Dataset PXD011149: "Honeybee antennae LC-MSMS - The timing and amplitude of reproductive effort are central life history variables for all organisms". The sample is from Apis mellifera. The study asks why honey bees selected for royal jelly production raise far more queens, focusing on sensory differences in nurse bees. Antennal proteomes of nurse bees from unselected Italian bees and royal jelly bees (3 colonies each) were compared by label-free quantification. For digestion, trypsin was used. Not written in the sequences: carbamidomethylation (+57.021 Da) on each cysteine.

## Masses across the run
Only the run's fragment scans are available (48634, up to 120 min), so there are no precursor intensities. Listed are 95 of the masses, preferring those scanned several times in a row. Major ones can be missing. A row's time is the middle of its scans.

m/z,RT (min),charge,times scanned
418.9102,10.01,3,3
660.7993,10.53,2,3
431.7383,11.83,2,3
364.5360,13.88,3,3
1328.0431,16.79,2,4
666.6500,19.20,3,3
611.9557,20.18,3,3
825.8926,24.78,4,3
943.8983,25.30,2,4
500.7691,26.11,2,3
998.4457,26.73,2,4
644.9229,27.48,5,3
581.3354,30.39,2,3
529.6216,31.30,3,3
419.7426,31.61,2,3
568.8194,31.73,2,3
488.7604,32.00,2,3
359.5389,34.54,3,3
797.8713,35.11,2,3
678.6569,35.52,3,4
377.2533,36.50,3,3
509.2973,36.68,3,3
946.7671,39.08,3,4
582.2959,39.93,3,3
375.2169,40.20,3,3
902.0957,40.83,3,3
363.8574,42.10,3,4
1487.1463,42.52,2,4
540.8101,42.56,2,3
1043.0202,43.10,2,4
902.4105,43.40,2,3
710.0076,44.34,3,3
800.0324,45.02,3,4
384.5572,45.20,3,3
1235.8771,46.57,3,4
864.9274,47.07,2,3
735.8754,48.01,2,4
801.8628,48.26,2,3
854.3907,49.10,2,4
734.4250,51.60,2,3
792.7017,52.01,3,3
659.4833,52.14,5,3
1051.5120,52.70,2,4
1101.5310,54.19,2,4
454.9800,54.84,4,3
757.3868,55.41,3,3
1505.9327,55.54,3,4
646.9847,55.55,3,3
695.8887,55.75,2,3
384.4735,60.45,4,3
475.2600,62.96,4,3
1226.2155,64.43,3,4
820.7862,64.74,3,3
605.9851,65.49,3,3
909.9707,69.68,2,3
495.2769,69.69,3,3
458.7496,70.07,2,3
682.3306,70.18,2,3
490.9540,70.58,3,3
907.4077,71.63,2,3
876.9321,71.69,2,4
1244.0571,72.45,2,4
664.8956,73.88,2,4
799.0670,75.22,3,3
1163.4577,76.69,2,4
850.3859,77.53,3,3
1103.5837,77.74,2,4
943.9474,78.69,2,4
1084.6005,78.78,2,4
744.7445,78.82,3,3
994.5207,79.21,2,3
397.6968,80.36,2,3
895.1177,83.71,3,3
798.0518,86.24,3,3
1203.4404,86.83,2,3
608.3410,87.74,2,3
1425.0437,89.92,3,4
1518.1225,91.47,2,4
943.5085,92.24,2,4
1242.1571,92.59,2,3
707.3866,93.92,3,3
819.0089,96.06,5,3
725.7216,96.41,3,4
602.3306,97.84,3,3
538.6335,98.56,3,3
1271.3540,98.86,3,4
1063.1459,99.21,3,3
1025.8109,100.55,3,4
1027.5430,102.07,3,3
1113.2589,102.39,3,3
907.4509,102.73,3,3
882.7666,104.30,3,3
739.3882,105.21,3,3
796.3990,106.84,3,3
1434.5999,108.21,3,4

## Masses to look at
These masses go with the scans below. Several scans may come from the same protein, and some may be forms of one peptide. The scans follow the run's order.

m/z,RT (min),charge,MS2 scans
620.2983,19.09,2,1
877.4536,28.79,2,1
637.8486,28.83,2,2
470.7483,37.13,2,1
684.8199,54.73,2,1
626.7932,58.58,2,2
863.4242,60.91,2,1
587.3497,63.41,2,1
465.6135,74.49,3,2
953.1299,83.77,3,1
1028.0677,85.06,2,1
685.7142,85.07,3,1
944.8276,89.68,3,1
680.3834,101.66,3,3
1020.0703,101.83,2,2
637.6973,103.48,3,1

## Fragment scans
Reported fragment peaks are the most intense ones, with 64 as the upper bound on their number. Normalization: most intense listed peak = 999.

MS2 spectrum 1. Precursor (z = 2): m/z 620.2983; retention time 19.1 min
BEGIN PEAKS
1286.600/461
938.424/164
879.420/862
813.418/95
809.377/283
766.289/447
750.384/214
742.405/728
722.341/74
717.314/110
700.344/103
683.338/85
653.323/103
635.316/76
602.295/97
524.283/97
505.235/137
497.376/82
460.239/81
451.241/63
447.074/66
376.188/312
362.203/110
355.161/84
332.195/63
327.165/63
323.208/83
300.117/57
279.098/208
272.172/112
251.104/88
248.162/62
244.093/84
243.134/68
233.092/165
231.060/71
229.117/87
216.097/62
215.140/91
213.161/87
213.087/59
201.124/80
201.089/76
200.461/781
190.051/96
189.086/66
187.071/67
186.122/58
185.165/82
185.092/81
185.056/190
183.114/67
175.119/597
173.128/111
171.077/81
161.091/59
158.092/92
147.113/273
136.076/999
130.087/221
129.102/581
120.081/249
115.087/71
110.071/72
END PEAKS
Fragment assignments:
y1	147.113
y2	248.162
y3	362.203
y5	635.316
y6	722.341
y7	809.377
y8	938.424
b2	189.086
y1-H2O	129.102
y1-NH3	130.087
b2-H2O	171.077
a2	161.091
Best match: TSLESSSWNTK
Estimated probability: 90%
Source protein: Proteasome adapter and scaffold protein ECM29 (LOC725156, A0A7M7GPC9)

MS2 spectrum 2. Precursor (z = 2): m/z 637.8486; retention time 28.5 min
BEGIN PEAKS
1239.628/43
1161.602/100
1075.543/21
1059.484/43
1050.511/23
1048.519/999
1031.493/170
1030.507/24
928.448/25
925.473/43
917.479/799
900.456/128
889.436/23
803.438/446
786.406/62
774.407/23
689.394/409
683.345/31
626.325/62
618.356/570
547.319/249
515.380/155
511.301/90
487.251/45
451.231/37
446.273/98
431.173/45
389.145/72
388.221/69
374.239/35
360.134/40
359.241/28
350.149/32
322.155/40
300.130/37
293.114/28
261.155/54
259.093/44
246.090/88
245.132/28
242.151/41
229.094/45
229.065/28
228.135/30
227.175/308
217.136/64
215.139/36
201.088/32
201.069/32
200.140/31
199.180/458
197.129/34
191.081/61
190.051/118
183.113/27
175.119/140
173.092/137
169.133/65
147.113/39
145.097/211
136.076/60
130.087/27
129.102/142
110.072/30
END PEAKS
Fragment assignments:
y1	175.119
y3	359.241
y4	446.273
y5	547.319
y6	618.356
y7	689.394
y8	803.438
y9	917.479
y10	1048.519
y11	1161.602
b2	227.175
y8-NH3	786.406
y9-NH3	900.456
y10-H2O	1030.507
y10-NH3	1031.493
a2	199.180
int(AT-CO)	145.097
int(AT)	173.092
int(LM-CO)	217.136
int(NN)	229.094
int(LM)	245.132
int(MN)	246.090
int(NNA)	300.130
int(MNN)	360.134
int(MNNA)	431.173
Best match: ILMNNAATSALR
Estimated probability: 99%
Source protein: Krueppel homolog 2 (725957, A0A7M7GX76)

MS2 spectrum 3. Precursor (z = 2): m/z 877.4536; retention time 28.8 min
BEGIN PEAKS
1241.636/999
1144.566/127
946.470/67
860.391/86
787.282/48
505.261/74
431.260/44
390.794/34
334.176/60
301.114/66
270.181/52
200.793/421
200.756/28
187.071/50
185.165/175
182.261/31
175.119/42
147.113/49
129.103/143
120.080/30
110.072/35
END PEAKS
Fragment assignments:
y1	147.113
y4	505.261
y8	946.470
y11	1241.636
b3	270.181
y1-H2O	129.103
a2	185.165
int(GE)	187.071
int(GEN)	301.114
Best match: VIGENPPTAEQLEQTK
Estimated probability: 90%
Source protein: Proteasome adapter and scaffold protein ECM29 (LOC725156, A0A7M7GPC9)

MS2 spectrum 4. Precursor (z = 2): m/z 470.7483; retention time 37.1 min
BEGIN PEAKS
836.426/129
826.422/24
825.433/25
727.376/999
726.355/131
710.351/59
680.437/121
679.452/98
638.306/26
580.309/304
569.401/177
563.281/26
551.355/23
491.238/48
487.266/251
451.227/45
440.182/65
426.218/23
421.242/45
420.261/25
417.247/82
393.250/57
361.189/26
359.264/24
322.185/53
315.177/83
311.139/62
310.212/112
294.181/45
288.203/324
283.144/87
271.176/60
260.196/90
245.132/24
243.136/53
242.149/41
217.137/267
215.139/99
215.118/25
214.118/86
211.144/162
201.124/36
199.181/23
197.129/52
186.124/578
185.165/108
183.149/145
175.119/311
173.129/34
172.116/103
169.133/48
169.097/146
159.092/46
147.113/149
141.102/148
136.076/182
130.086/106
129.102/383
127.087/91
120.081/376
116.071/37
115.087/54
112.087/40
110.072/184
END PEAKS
Fragment assignments:
y1	175.119
y2	288.203
y3	417.247
y4	580.309
y5	727.376
b2	214.118
b3	361.189
y2-NH3	271.176
y4-NH3	563.281
y5-NH3	710.351
a2	186.124
int(EI-CO)	215.139
int(EI)	243.136
int(FY-CO)	283.144
int(FY)	311.139
int(FYE)	440.182
imm(R-NH3)	112.087
imm(F)	120.081
imm(Y)	136.076
Best match: NVFYEIR
Estimated probability: 98%
Source protein: Krueppel homolog 2 (725957, A0A7M7GX76)

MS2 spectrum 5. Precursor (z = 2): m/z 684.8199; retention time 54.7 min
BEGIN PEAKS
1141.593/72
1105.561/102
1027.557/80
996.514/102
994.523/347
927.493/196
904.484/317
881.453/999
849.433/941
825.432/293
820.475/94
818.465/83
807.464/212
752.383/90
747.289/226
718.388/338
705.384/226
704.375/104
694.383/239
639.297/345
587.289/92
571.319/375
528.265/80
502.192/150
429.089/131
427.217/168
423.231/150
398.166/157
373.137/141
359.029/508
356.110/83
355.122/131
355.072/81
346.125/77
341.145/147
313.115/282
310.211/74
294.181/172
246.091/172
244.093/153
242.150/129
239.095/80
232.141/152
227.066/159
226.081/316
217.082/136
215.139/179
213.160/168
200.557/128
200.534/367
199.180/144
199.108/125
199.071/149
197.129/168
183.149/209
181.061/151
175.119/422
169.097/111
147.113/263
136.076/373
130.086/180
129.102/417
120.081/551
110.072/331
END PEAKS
Fragment assignments:
y1	147.113
y2	294.181
y3	423.231
y5	639.297
y6	752.383
y7	849.433
y8	996.514
b2	244.093
b3	373.137
y1-H2O	129.102
y1-NH3	130.086
b2-H2O	226.081
b2-NH3	227.066
b3-H2O	355.122
b3-NH3	356.110
b4-H2O	502.192
int(TDE)	346.125
int(PITD)	427.217
imm(F)	120.081
Best match: QDEFPITDEFK
Estimated probability: 99%
Source protein: 28S ribosomal protein S27, mitochondrial (LOC726673, A0A7M7GMS5)

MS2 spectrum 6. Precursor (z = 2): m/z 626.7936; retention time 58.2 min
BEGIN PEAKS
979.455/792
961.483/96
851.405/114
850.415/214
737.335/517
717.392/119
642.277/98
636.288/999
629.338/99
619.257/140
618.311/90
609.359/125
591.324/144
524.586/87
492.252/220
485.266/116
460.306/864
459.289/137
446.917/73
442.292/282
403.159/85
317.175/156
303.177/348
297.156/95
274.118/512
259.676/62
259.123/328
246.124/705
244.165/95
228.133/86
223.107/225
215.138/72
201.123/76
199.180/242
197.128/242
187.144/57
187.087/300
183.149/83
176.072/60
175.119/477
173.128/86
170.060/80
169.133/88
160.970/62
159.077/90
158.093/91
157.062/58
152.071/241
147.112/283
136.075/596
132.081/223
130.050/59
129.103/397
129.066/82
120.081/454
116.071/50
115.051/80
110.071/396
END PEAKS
Fragment assignments:
y1	175.119
y5	636.288
y6	737.335
y7	850.415
y8	979.455
b2	274.118
b3	403.159
y1-NH3	158.093
y5-NH3	619.257
a2	246.124
imm(F)	120.081
Best match: SWELTPFCGR
Estimated probability: 99%
Source protein: Uncharacterized protein LOC411622 (411622, A0A7M7R8E8)

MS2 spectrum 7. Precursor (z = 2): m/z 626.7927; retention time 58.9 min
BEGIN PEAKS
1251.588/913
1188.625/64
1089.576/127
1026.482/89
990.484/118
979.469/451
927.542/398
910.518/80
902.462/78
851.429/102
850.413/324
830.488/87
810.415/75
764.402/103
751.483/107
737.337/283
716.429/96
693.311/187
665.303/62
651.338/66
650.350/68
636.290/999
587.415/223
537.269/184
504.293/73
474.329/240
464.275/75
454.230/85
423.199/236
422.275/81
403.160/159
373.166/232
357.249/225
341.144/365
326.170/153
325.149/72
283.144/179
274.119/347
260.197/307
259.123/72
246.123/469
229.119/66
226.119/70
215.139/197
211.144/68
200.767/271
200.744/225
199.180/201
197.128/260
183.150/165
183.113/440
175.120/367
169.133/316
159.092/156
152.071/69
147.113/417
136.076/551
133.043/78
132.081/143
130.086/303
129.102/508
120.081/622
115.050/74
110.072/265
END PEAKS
Same precursor as scan 6. Shared peaks include that scan's b2, b3, y1, y5, y6, y7 and y8.
Fragment assignments:
y1	175.120
y5	636.290
y6	737.337
y7	850.413
y8	979.469
b2	274.119
b3	403.160
a2	246.123
imm(F)	120.081
imm(C(cam))	133.043
imm(W)	159.092
Best match: SWELTPFCGR
Estimated probability: 99%
Source protein: Uncharacterized protein LOC411622 (411622, A0A7M7R8E8)

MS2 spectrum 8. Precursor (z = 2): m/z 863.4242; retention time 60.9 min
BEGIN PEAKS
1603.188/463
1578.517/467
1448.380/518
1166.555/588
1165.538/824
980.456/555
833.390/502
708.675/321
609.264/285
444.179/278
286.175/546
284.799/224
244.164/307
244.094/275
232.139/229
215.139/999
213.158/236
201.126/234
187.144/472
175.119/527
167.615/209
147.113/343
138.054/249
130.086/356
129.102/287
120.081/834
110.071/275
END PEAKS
Fragment assignments:
y1	175.119
y2	232.139
y7	833.390
y8	980.456
y10	1165.538
b2	215.139
b3	286.175
a2	187.144
int(NE)	244.094
imm(F)	120.081
Best match: TLAFQGQFMNNELGR
Estimated probability: 99%
Source protein: 28S ribosomal protein S27, mitochondrial (LOC726673, A0A7M7GMS5)

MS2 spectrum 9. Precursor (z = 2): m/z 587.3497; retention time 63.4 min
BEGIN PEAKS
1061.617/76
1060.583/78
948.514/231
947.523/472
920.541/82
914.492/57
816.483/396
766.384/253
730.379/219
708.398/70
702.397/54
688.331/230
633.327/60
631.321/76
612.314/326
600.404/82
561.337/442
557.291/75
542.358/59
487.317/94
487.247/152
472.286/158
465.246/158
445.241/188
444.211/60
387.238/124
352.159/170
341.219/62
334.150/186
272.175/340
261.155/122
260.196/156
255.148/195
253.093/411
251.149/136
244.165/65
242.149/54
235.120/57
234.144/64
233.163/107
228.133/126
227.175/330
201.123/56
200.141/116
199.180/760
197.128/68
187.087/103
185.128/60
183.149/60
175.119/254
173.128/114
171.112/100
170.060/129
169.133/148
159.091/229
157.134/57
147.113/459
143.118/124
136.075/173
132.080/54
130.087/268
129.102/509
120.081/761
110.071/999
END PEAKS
Fragment assignments:
y1	147.113
y2	260.196
y4	487.317
y5	600.404
y7	816.483
y8	947.523
b2	227.175
b4	445.241
b8	914.492
y1-H2O	129.102
y1-NH3	130.087
a2	199.180
int(LNL)	341.219
int(SELN)	444.211
Best match: ILMSELNLIK
Estimated probability: 99%
Source protein: 28S ribosomal protein S27, mitochondrial (LOC726673, A0A7M7GMS5)
Likely co-fragmented peptide: HDVLFPGFIK (2+), giving b2 253.093, b3 352.159, b4 465.246, y5 561.337, b5 612.314, b7 766.384

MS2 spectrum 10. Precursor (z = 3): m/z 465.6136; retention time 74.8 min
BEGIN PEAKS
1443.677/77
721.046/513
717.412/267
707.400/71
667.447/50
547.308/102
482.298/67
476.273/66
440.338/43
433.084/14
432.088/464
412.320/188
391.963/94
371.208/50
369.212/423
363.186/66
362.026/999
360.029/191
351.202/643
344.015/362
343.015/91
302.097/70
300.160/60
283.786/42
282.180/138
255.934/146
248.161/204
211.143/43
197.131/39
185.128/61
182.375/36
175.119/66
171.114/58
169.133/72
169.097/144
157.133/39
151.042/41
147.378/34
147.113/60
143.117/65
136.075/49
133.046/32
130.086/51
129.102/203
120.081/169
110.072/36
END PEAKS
Fragment assignments: no ion series assigned
Best match: no confident match

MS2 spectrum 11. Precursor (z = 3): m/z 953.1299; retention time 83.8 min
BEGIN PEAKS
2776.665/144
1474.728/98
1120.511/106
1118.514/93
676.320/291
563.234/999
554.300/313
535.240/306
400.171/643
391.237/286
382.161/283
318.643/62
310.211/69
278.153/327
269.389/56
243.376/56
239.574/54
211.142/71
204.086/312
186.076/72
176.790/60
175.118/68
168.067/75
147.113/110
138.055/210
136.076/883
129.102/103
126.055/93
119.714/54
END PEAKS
Fragment assignments: no ion series assigned
Best match: no peptide assigned

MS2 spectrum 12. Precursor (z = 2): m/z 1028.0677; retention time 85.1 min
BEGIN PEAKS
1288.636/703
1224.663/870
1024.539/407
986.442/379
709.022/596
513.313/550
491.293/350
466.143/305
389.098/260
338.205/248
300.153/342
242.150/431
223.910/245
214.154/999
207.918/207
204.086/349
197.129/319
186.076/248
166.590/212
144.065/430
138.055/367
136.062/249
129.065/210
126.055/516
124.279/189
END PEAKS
Fragment assignments:
y4	513.313
b2	242.150
y1-H2O	129.065
y11-CH4SO	1224.663
b3-NH3	338.205
a2	214.154
int(IEG)	300.153
Best match: QIIEGLLSLTQQM[Oxidation]APLRQ
Estimated probability: 60%
Runners-up: other, probability 40%
Source protein: Krueppel homolog 2 (725957, A0A7M7GX76), if the peptide is right

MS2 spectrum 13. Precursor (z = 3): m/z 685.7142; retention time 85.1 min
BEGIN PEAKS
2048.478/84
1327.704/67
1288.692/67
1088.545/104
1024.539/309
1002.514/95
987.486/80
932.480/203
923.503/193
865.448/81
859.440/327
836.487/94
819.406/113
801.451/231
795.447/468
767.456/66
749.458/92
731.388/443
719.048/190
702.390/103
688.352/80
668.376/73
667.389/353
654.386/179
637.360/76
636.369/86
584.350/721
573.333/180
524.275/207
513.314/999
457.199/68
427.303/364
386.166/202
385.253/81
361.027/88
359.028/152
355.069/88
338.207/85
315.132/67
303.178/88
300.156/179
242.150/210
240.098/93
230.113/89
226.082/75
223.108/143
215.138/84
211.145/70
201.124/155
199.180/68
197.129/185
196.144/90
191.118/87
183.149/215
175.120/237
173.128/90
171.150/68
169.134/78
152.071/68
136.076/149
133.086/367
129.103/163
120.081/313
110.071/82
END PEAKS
Fragment assignments:
y2	303.178
y4	513.314
y5	584.350
y6	731.388
y7	859.440
y8	987.486
y9	1088.545
y11	1288.692
b2	242.150
b6	654.386
b7	767.456
y6-CH4SO	667.389
y7-CH4SO	795.447
y8-CH4SO	923.503
b3-NH3	338.207
b5-NH3	524.275
b6-H2O	636.369
b6-NH3	637.360
b7-H2O	749.458
b8-H2O	836.487
int(IEG)	300.156
Best match: QIIEGLLSLTQQM[Oxidation]APLRQ
Estimated probability: 99%
Source protein: Krueppel homolog 2 (725957, A0A7M7GX76)

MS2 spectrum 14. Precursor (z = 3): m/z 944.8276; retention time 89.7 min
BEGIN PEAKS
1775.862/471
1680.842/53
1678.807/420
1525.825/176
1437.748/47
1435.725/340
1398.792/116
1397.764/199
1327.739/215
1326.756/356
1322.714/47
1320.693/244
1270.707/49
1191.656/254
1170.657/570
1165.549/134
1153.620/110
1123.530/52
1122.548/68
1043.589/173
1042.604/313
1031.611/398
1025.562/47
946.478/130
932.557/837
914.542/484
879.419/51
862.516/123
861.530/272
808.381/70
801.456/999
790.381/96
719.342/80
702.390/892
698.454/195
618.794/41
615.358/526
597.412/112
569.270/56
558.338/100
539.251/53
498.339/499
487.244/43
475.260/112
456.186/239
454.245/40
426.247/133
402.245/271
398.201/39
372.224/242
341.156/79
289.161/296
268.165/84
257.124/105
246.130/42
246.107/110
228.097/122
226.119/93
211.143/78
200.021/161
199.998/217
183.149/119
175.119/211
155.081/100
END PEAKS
Fragment assignments: no ion series assigned
Best match: none found

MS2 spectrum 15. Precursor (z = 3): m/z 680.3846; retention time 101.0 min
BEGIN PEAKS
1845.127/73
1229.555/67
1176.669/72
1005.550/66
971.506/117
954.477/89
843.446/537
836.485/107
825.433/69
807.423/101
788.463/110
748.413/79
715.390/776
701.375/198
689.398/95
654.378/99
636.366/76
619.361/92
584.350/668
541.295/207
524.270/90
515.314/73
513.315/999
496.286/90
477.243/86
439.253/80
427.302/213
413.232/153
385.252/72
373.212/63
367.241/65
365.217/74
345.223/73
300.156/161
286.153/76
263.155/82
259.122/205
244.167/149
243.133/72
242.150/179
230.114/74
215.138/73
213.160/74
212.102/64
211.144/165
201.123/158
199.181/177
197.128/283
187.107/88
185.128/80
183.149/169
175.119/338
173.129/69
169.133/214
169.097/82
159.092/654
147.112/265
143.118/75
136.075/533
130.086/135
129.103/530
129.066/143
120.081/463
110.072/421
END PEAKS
Relative to scan 13, this peptide measures about 15.99 Da lighter. Shared peaks include that scan's b2, b6, y4 and y5. Shifted by that mass: that scan's y6 to 715.390, y7 to 843.446, y8 to 971.506.
Fragment assignments:
y4	513.315
y5	584.350
y6	715.390
y7	843.446
y8	971.506
b2	242.150
b5	541.295
b6	654.378
y1-H2O	129.066
y2-NH3	286.153
y4-NH3	496.286
y8-NH3	954.477
b5-NH3	524.270
b6-H2O	636.366
b8-H2O	836.485
int(IEG)	300.156
Best match: QIIEGLLSLTQQMAPLRQ
Estimated probability: 90%
Source protein: Krueppel homolog 2 (725957, A0A7M7GX76)

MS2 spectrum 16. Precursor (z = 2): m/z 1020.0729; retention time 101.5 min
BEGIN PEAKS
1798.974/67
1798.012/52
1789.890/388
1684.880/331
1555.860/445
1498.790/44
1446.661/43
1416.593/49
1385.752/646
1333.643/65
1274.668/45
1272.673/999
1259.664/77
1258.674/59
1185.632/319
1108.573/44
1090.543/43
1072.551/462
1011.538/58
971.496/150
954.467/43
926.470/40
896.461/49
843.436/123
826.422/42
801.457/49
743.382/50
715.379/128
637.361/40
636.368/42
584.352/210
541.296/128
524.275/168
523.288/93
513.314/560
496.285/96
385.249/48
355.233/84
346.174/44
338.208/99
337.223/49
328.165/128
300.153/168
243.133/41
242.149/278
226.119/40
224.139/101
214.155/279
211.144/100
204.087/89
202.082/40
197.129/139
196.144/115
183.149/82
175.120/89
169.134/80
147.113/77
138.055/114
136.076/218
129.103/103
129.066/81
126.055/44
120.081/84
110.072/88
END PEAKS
Same neutral mass as scan 15, in a different charge state and at about the same time. The peaks in common include scan 15's b2, b5, y4, y5, y6, y7 and y8.
Fragment assignments:
y4	513.314
y5	584.352
y6	715.379
y7	843.436
y8	971.496
y9	1072.551
y10	1185.632
y11	1272.673
y12	1385.752
y14	1555.860
y15	1684.880
y16	1798.012
b2	242.149
b3	355.233
b5	541.296
y1-H2O	129.066
y4-NH3	496.285
y7-NH3	826.422
y8-NH3	954.467
b2-H2O	224.139
b3-H2O	337.223
b3-NH3	338.208
b5-H2O	523.288
b5-NH3	524.275
b6-H2O	636.368
b6-NH3	637.361
a2	214.155
prec-NH3++	1011.538
int(PL-CO)	183.149
int(PL)	211.144
int(IE)	243.133
int(IEG)	300.153
Best match: QIIEGLLSLTQQMAPLRQ
Estimated probability: 99%
Source protein: Krueppel homolog 2 (725957, A0A7M7GX76)

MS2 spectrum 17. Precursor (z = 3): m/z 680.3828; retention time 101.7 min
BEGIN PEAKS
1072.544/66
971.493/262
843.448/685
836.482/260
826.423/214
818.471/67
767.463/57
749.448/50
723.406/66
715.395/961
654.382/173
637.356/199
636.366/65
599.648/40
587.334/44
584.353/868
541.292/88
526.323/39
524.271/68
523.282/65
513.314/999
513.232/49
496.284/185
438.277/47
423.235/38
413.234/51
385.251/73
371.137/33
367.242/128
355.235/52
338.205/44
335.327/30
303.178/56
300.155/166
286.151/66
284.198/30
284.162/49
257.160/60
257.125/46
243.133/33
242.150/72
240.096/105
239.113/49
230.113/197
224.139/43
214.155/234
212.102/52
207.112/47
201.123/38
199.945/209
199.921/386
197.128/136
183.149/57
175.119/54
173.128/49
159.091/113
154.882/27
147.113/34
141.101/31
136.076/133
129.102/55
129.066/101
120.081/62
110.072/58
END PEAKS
Same neutral mass as scan 16, at another charge and at about the same time. Recurring here: that scan's b3, b5, y4, y5, y6, y7, y8 and y9.
Fragment assignments:
y2	303.178
y4	513.314
y4++	257.160
y5	584.353
y6	715.395
y7	843.448
y8	971.493
y9	1072.544
b2	242.150
b3	355.235
b5	541.292
b6	654.382
b7	767.463
y1-H2O	129.066
y2-NH3	286.151
y4-NH3	496.284
y5-NH3++	284.162
y7-NH3	826.423
b2-H2O	224.139
b3-NH3	338.205
b5-H2O	523.282
b5-NH3	524.271
b6-H2O	636.366
b6-NH3	637.356
b7-H2O	749.448
b8-H2O	836.482
a2	214.155
int(LS-CO)	173.128
int(LS)	201.123
int(TQ-H2O)	212.102
int(TQ)	230.113
int(IE)	243.133
int(QQ)	257.125
int(GLL)	284.198
int(IEG)	300.155
Best match: QIIEGLLSLTQQMAPLRQ
Estimated probability: 99%
Source protein: Krueppel homolog 2 (725957, A0A7M7GX76)

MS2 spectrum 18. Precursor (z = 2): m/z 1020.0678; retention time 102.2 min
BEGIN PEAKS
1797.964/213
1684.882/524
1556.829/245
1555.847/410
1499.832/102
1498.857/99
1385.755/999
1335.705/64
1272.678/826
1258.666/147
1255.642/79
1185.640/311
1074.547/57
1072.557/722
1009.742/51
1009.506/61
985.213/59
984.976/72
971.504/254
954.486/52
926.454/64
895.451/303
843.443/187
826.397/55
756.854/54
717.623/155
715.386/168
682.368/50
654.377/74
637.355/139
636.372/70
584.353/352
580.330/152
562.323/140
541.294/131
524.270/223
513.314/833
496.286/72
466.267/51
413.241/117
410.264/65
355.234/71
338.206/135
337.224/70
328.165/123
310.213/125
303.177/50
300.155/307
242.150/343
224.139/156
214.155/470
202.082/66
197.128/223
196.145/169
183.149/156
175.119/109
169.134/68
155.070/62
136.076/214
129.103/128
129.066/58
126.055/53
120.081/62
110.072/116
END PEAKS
Same neutral mass as scan 17, at another charge. Recurring here: scan 17's b6, y2, y4, y5, y6, y7, y8 and y9.
Fragment assignments:
y2	303.177
y4	513.314
y5	584.353
y6	715.386
y7	843.443
y8	971.504
y9	1072.557
y10	1185.640
y11	1272.678
y12	1385.755
y13	1498.857
y14	1555.847
y15	1684.882
y16	1797.964
b2	242.150
b3	355.234
b5	541.294
b6	654.377
y1-H2O	129.066
y4-NH3	496.286
y8-NH3	954.486
y11-NH3	1255.642
b2-H2O	224.139
b3-H2O	337.224
b3-NH3	338.206
b4-H2O	466.267
b5-NH3	524.270
b6-H2O	636.372
b6-NH3	637.355
a2	214.155
int(IEG)	300.155
int(IIEG)	413.241
Best match: QIIEGLLSLTQQMAPLRQ
Estimated probability: 99%
Source protein: Krueppel homolog 2 (725957, A0A7M7GX76)

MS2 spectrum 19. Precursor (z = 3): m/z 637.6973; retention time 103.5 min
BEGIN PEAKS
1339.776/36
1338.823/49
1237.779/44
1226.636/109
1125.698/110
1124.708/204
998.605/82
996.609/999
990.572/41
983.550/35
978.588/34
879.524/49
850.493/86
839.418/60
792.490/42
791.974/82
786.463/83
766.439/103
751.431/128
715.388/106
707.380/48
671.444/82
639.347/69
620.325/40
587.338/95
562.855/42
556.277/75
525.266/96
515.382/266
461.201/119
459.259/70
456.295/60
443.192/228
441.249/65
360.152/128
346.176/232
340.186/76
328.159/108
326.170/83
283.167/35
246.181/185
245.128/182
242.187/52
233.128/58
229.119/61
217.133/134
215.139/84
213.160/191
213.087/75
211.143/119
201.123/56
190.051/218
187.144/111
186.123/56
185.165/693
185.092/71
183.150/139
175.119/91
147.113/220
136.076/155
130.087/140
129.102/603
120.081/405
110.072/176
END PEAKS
Relative to scan 18, this peptide measures about 128.05 Da lighter. Shifted by that mass: scan 18's y5 to 456.295 (y4 here), y6 to 587.338 (y5 here), y7 to 715.388 (y6 here).
Fragment assignments:
y1	175.119
y4	456.295
y5	587.338
y6	715.388
Best match: QIIEGLLSLTQQMAPLR
Estimated probability: 70%
Runners-up: other, probability 30%
Source protein: Krueppel homolog 2 (725957, A0A7M7GX76), if the peptide is right

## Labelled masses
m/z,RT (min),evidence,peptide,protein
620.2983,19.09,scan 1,TSLESSSWNTK,Proteasome adapter and scaffold protein ECM29 (A0A7M7GPC9)
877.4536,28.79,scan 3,VIGENPPTAEQLEQTK,Proteasome adapter and scaffold protein ECM29 (A0A7M7GPC9)
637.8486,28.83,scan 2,ILMNNAATSALR,Krueppel homolog 2 (A0A7M7GX76)
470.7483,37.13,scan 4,NVFYEIR,Krueppel homolog 2 (A0A7M7GX76)
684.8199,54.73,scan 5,QDEFPITDEFK,"28S ribosomal protein S27, mitochondrial (A0A7M7GMS5)"
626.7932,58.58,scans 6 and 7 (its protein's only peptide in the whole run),SWELTPFCGR,Uncharacterized protein LOC411622 (A0A7M7R8E8) (rests on one peptide)
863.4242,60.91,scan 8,TLAFQGQFMNNELGR,"28S ribosomal protein S27, mitochondrial (A0A7M7GMS5)"
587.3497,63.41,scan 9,ILMSELNLIK,"28S ribosomal protein S27, mitochondrial (A0A7M7GMS5)"
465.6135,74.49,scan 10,unassigned,-
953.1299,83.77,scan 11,unassigned,-
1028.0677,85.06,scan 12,QIIEGLLSLTQQM[Oxidation]APLRQ (uncertain),"Krueppel homolog 2 (A0A7M7GX76), if the peptide is right"
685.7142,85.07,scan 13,QIIEGLLSLTQQM[Oxidation]APLRQ,Krueppel homolog 2 (A0A7M7GX76)
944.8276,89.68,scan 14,unassigned,-
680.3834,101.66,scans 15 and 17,QIIEGLLSLTQQMAPLRQ,Krueppel homolog 2 (A0A7M7GX76)
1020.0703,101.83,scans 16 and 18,QIIEGLLSLTQQMAPLRQ,Krueppel homolog 2 (A0A7M7GX76)
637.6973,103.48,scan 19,QIIEGLLSLTQQMAPLR (uncertain),"Krueppel homolog 2 (A0A7M7GX76), if the peptide is right"

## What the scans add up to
- Scans 1 and 3: 2 peptides of Proteasome adapter and scaffold protein ECM29 (LOC725156, A0A7M7GPC9). These scans cover residues 214-229 and 1501-1511 of its 1808 residues.
- Scans 2, 4, 13, 15, 16, 17 and 18: 3 peptides of Krueppel homolog 2 (725957, A0A7M7GX76). These scans cover residues 63-74, 211-217 and 235-252 of its 252 residues. Scans 12 and 19 may belong here too.
- Scans 5, 8 and 9: 3 peptides of 28S ribosomal protein S27, mitochondrial (LOC726673, A0A7M7GMS5). These scans cover residues 242-256 and 307-327 of its 455 residues.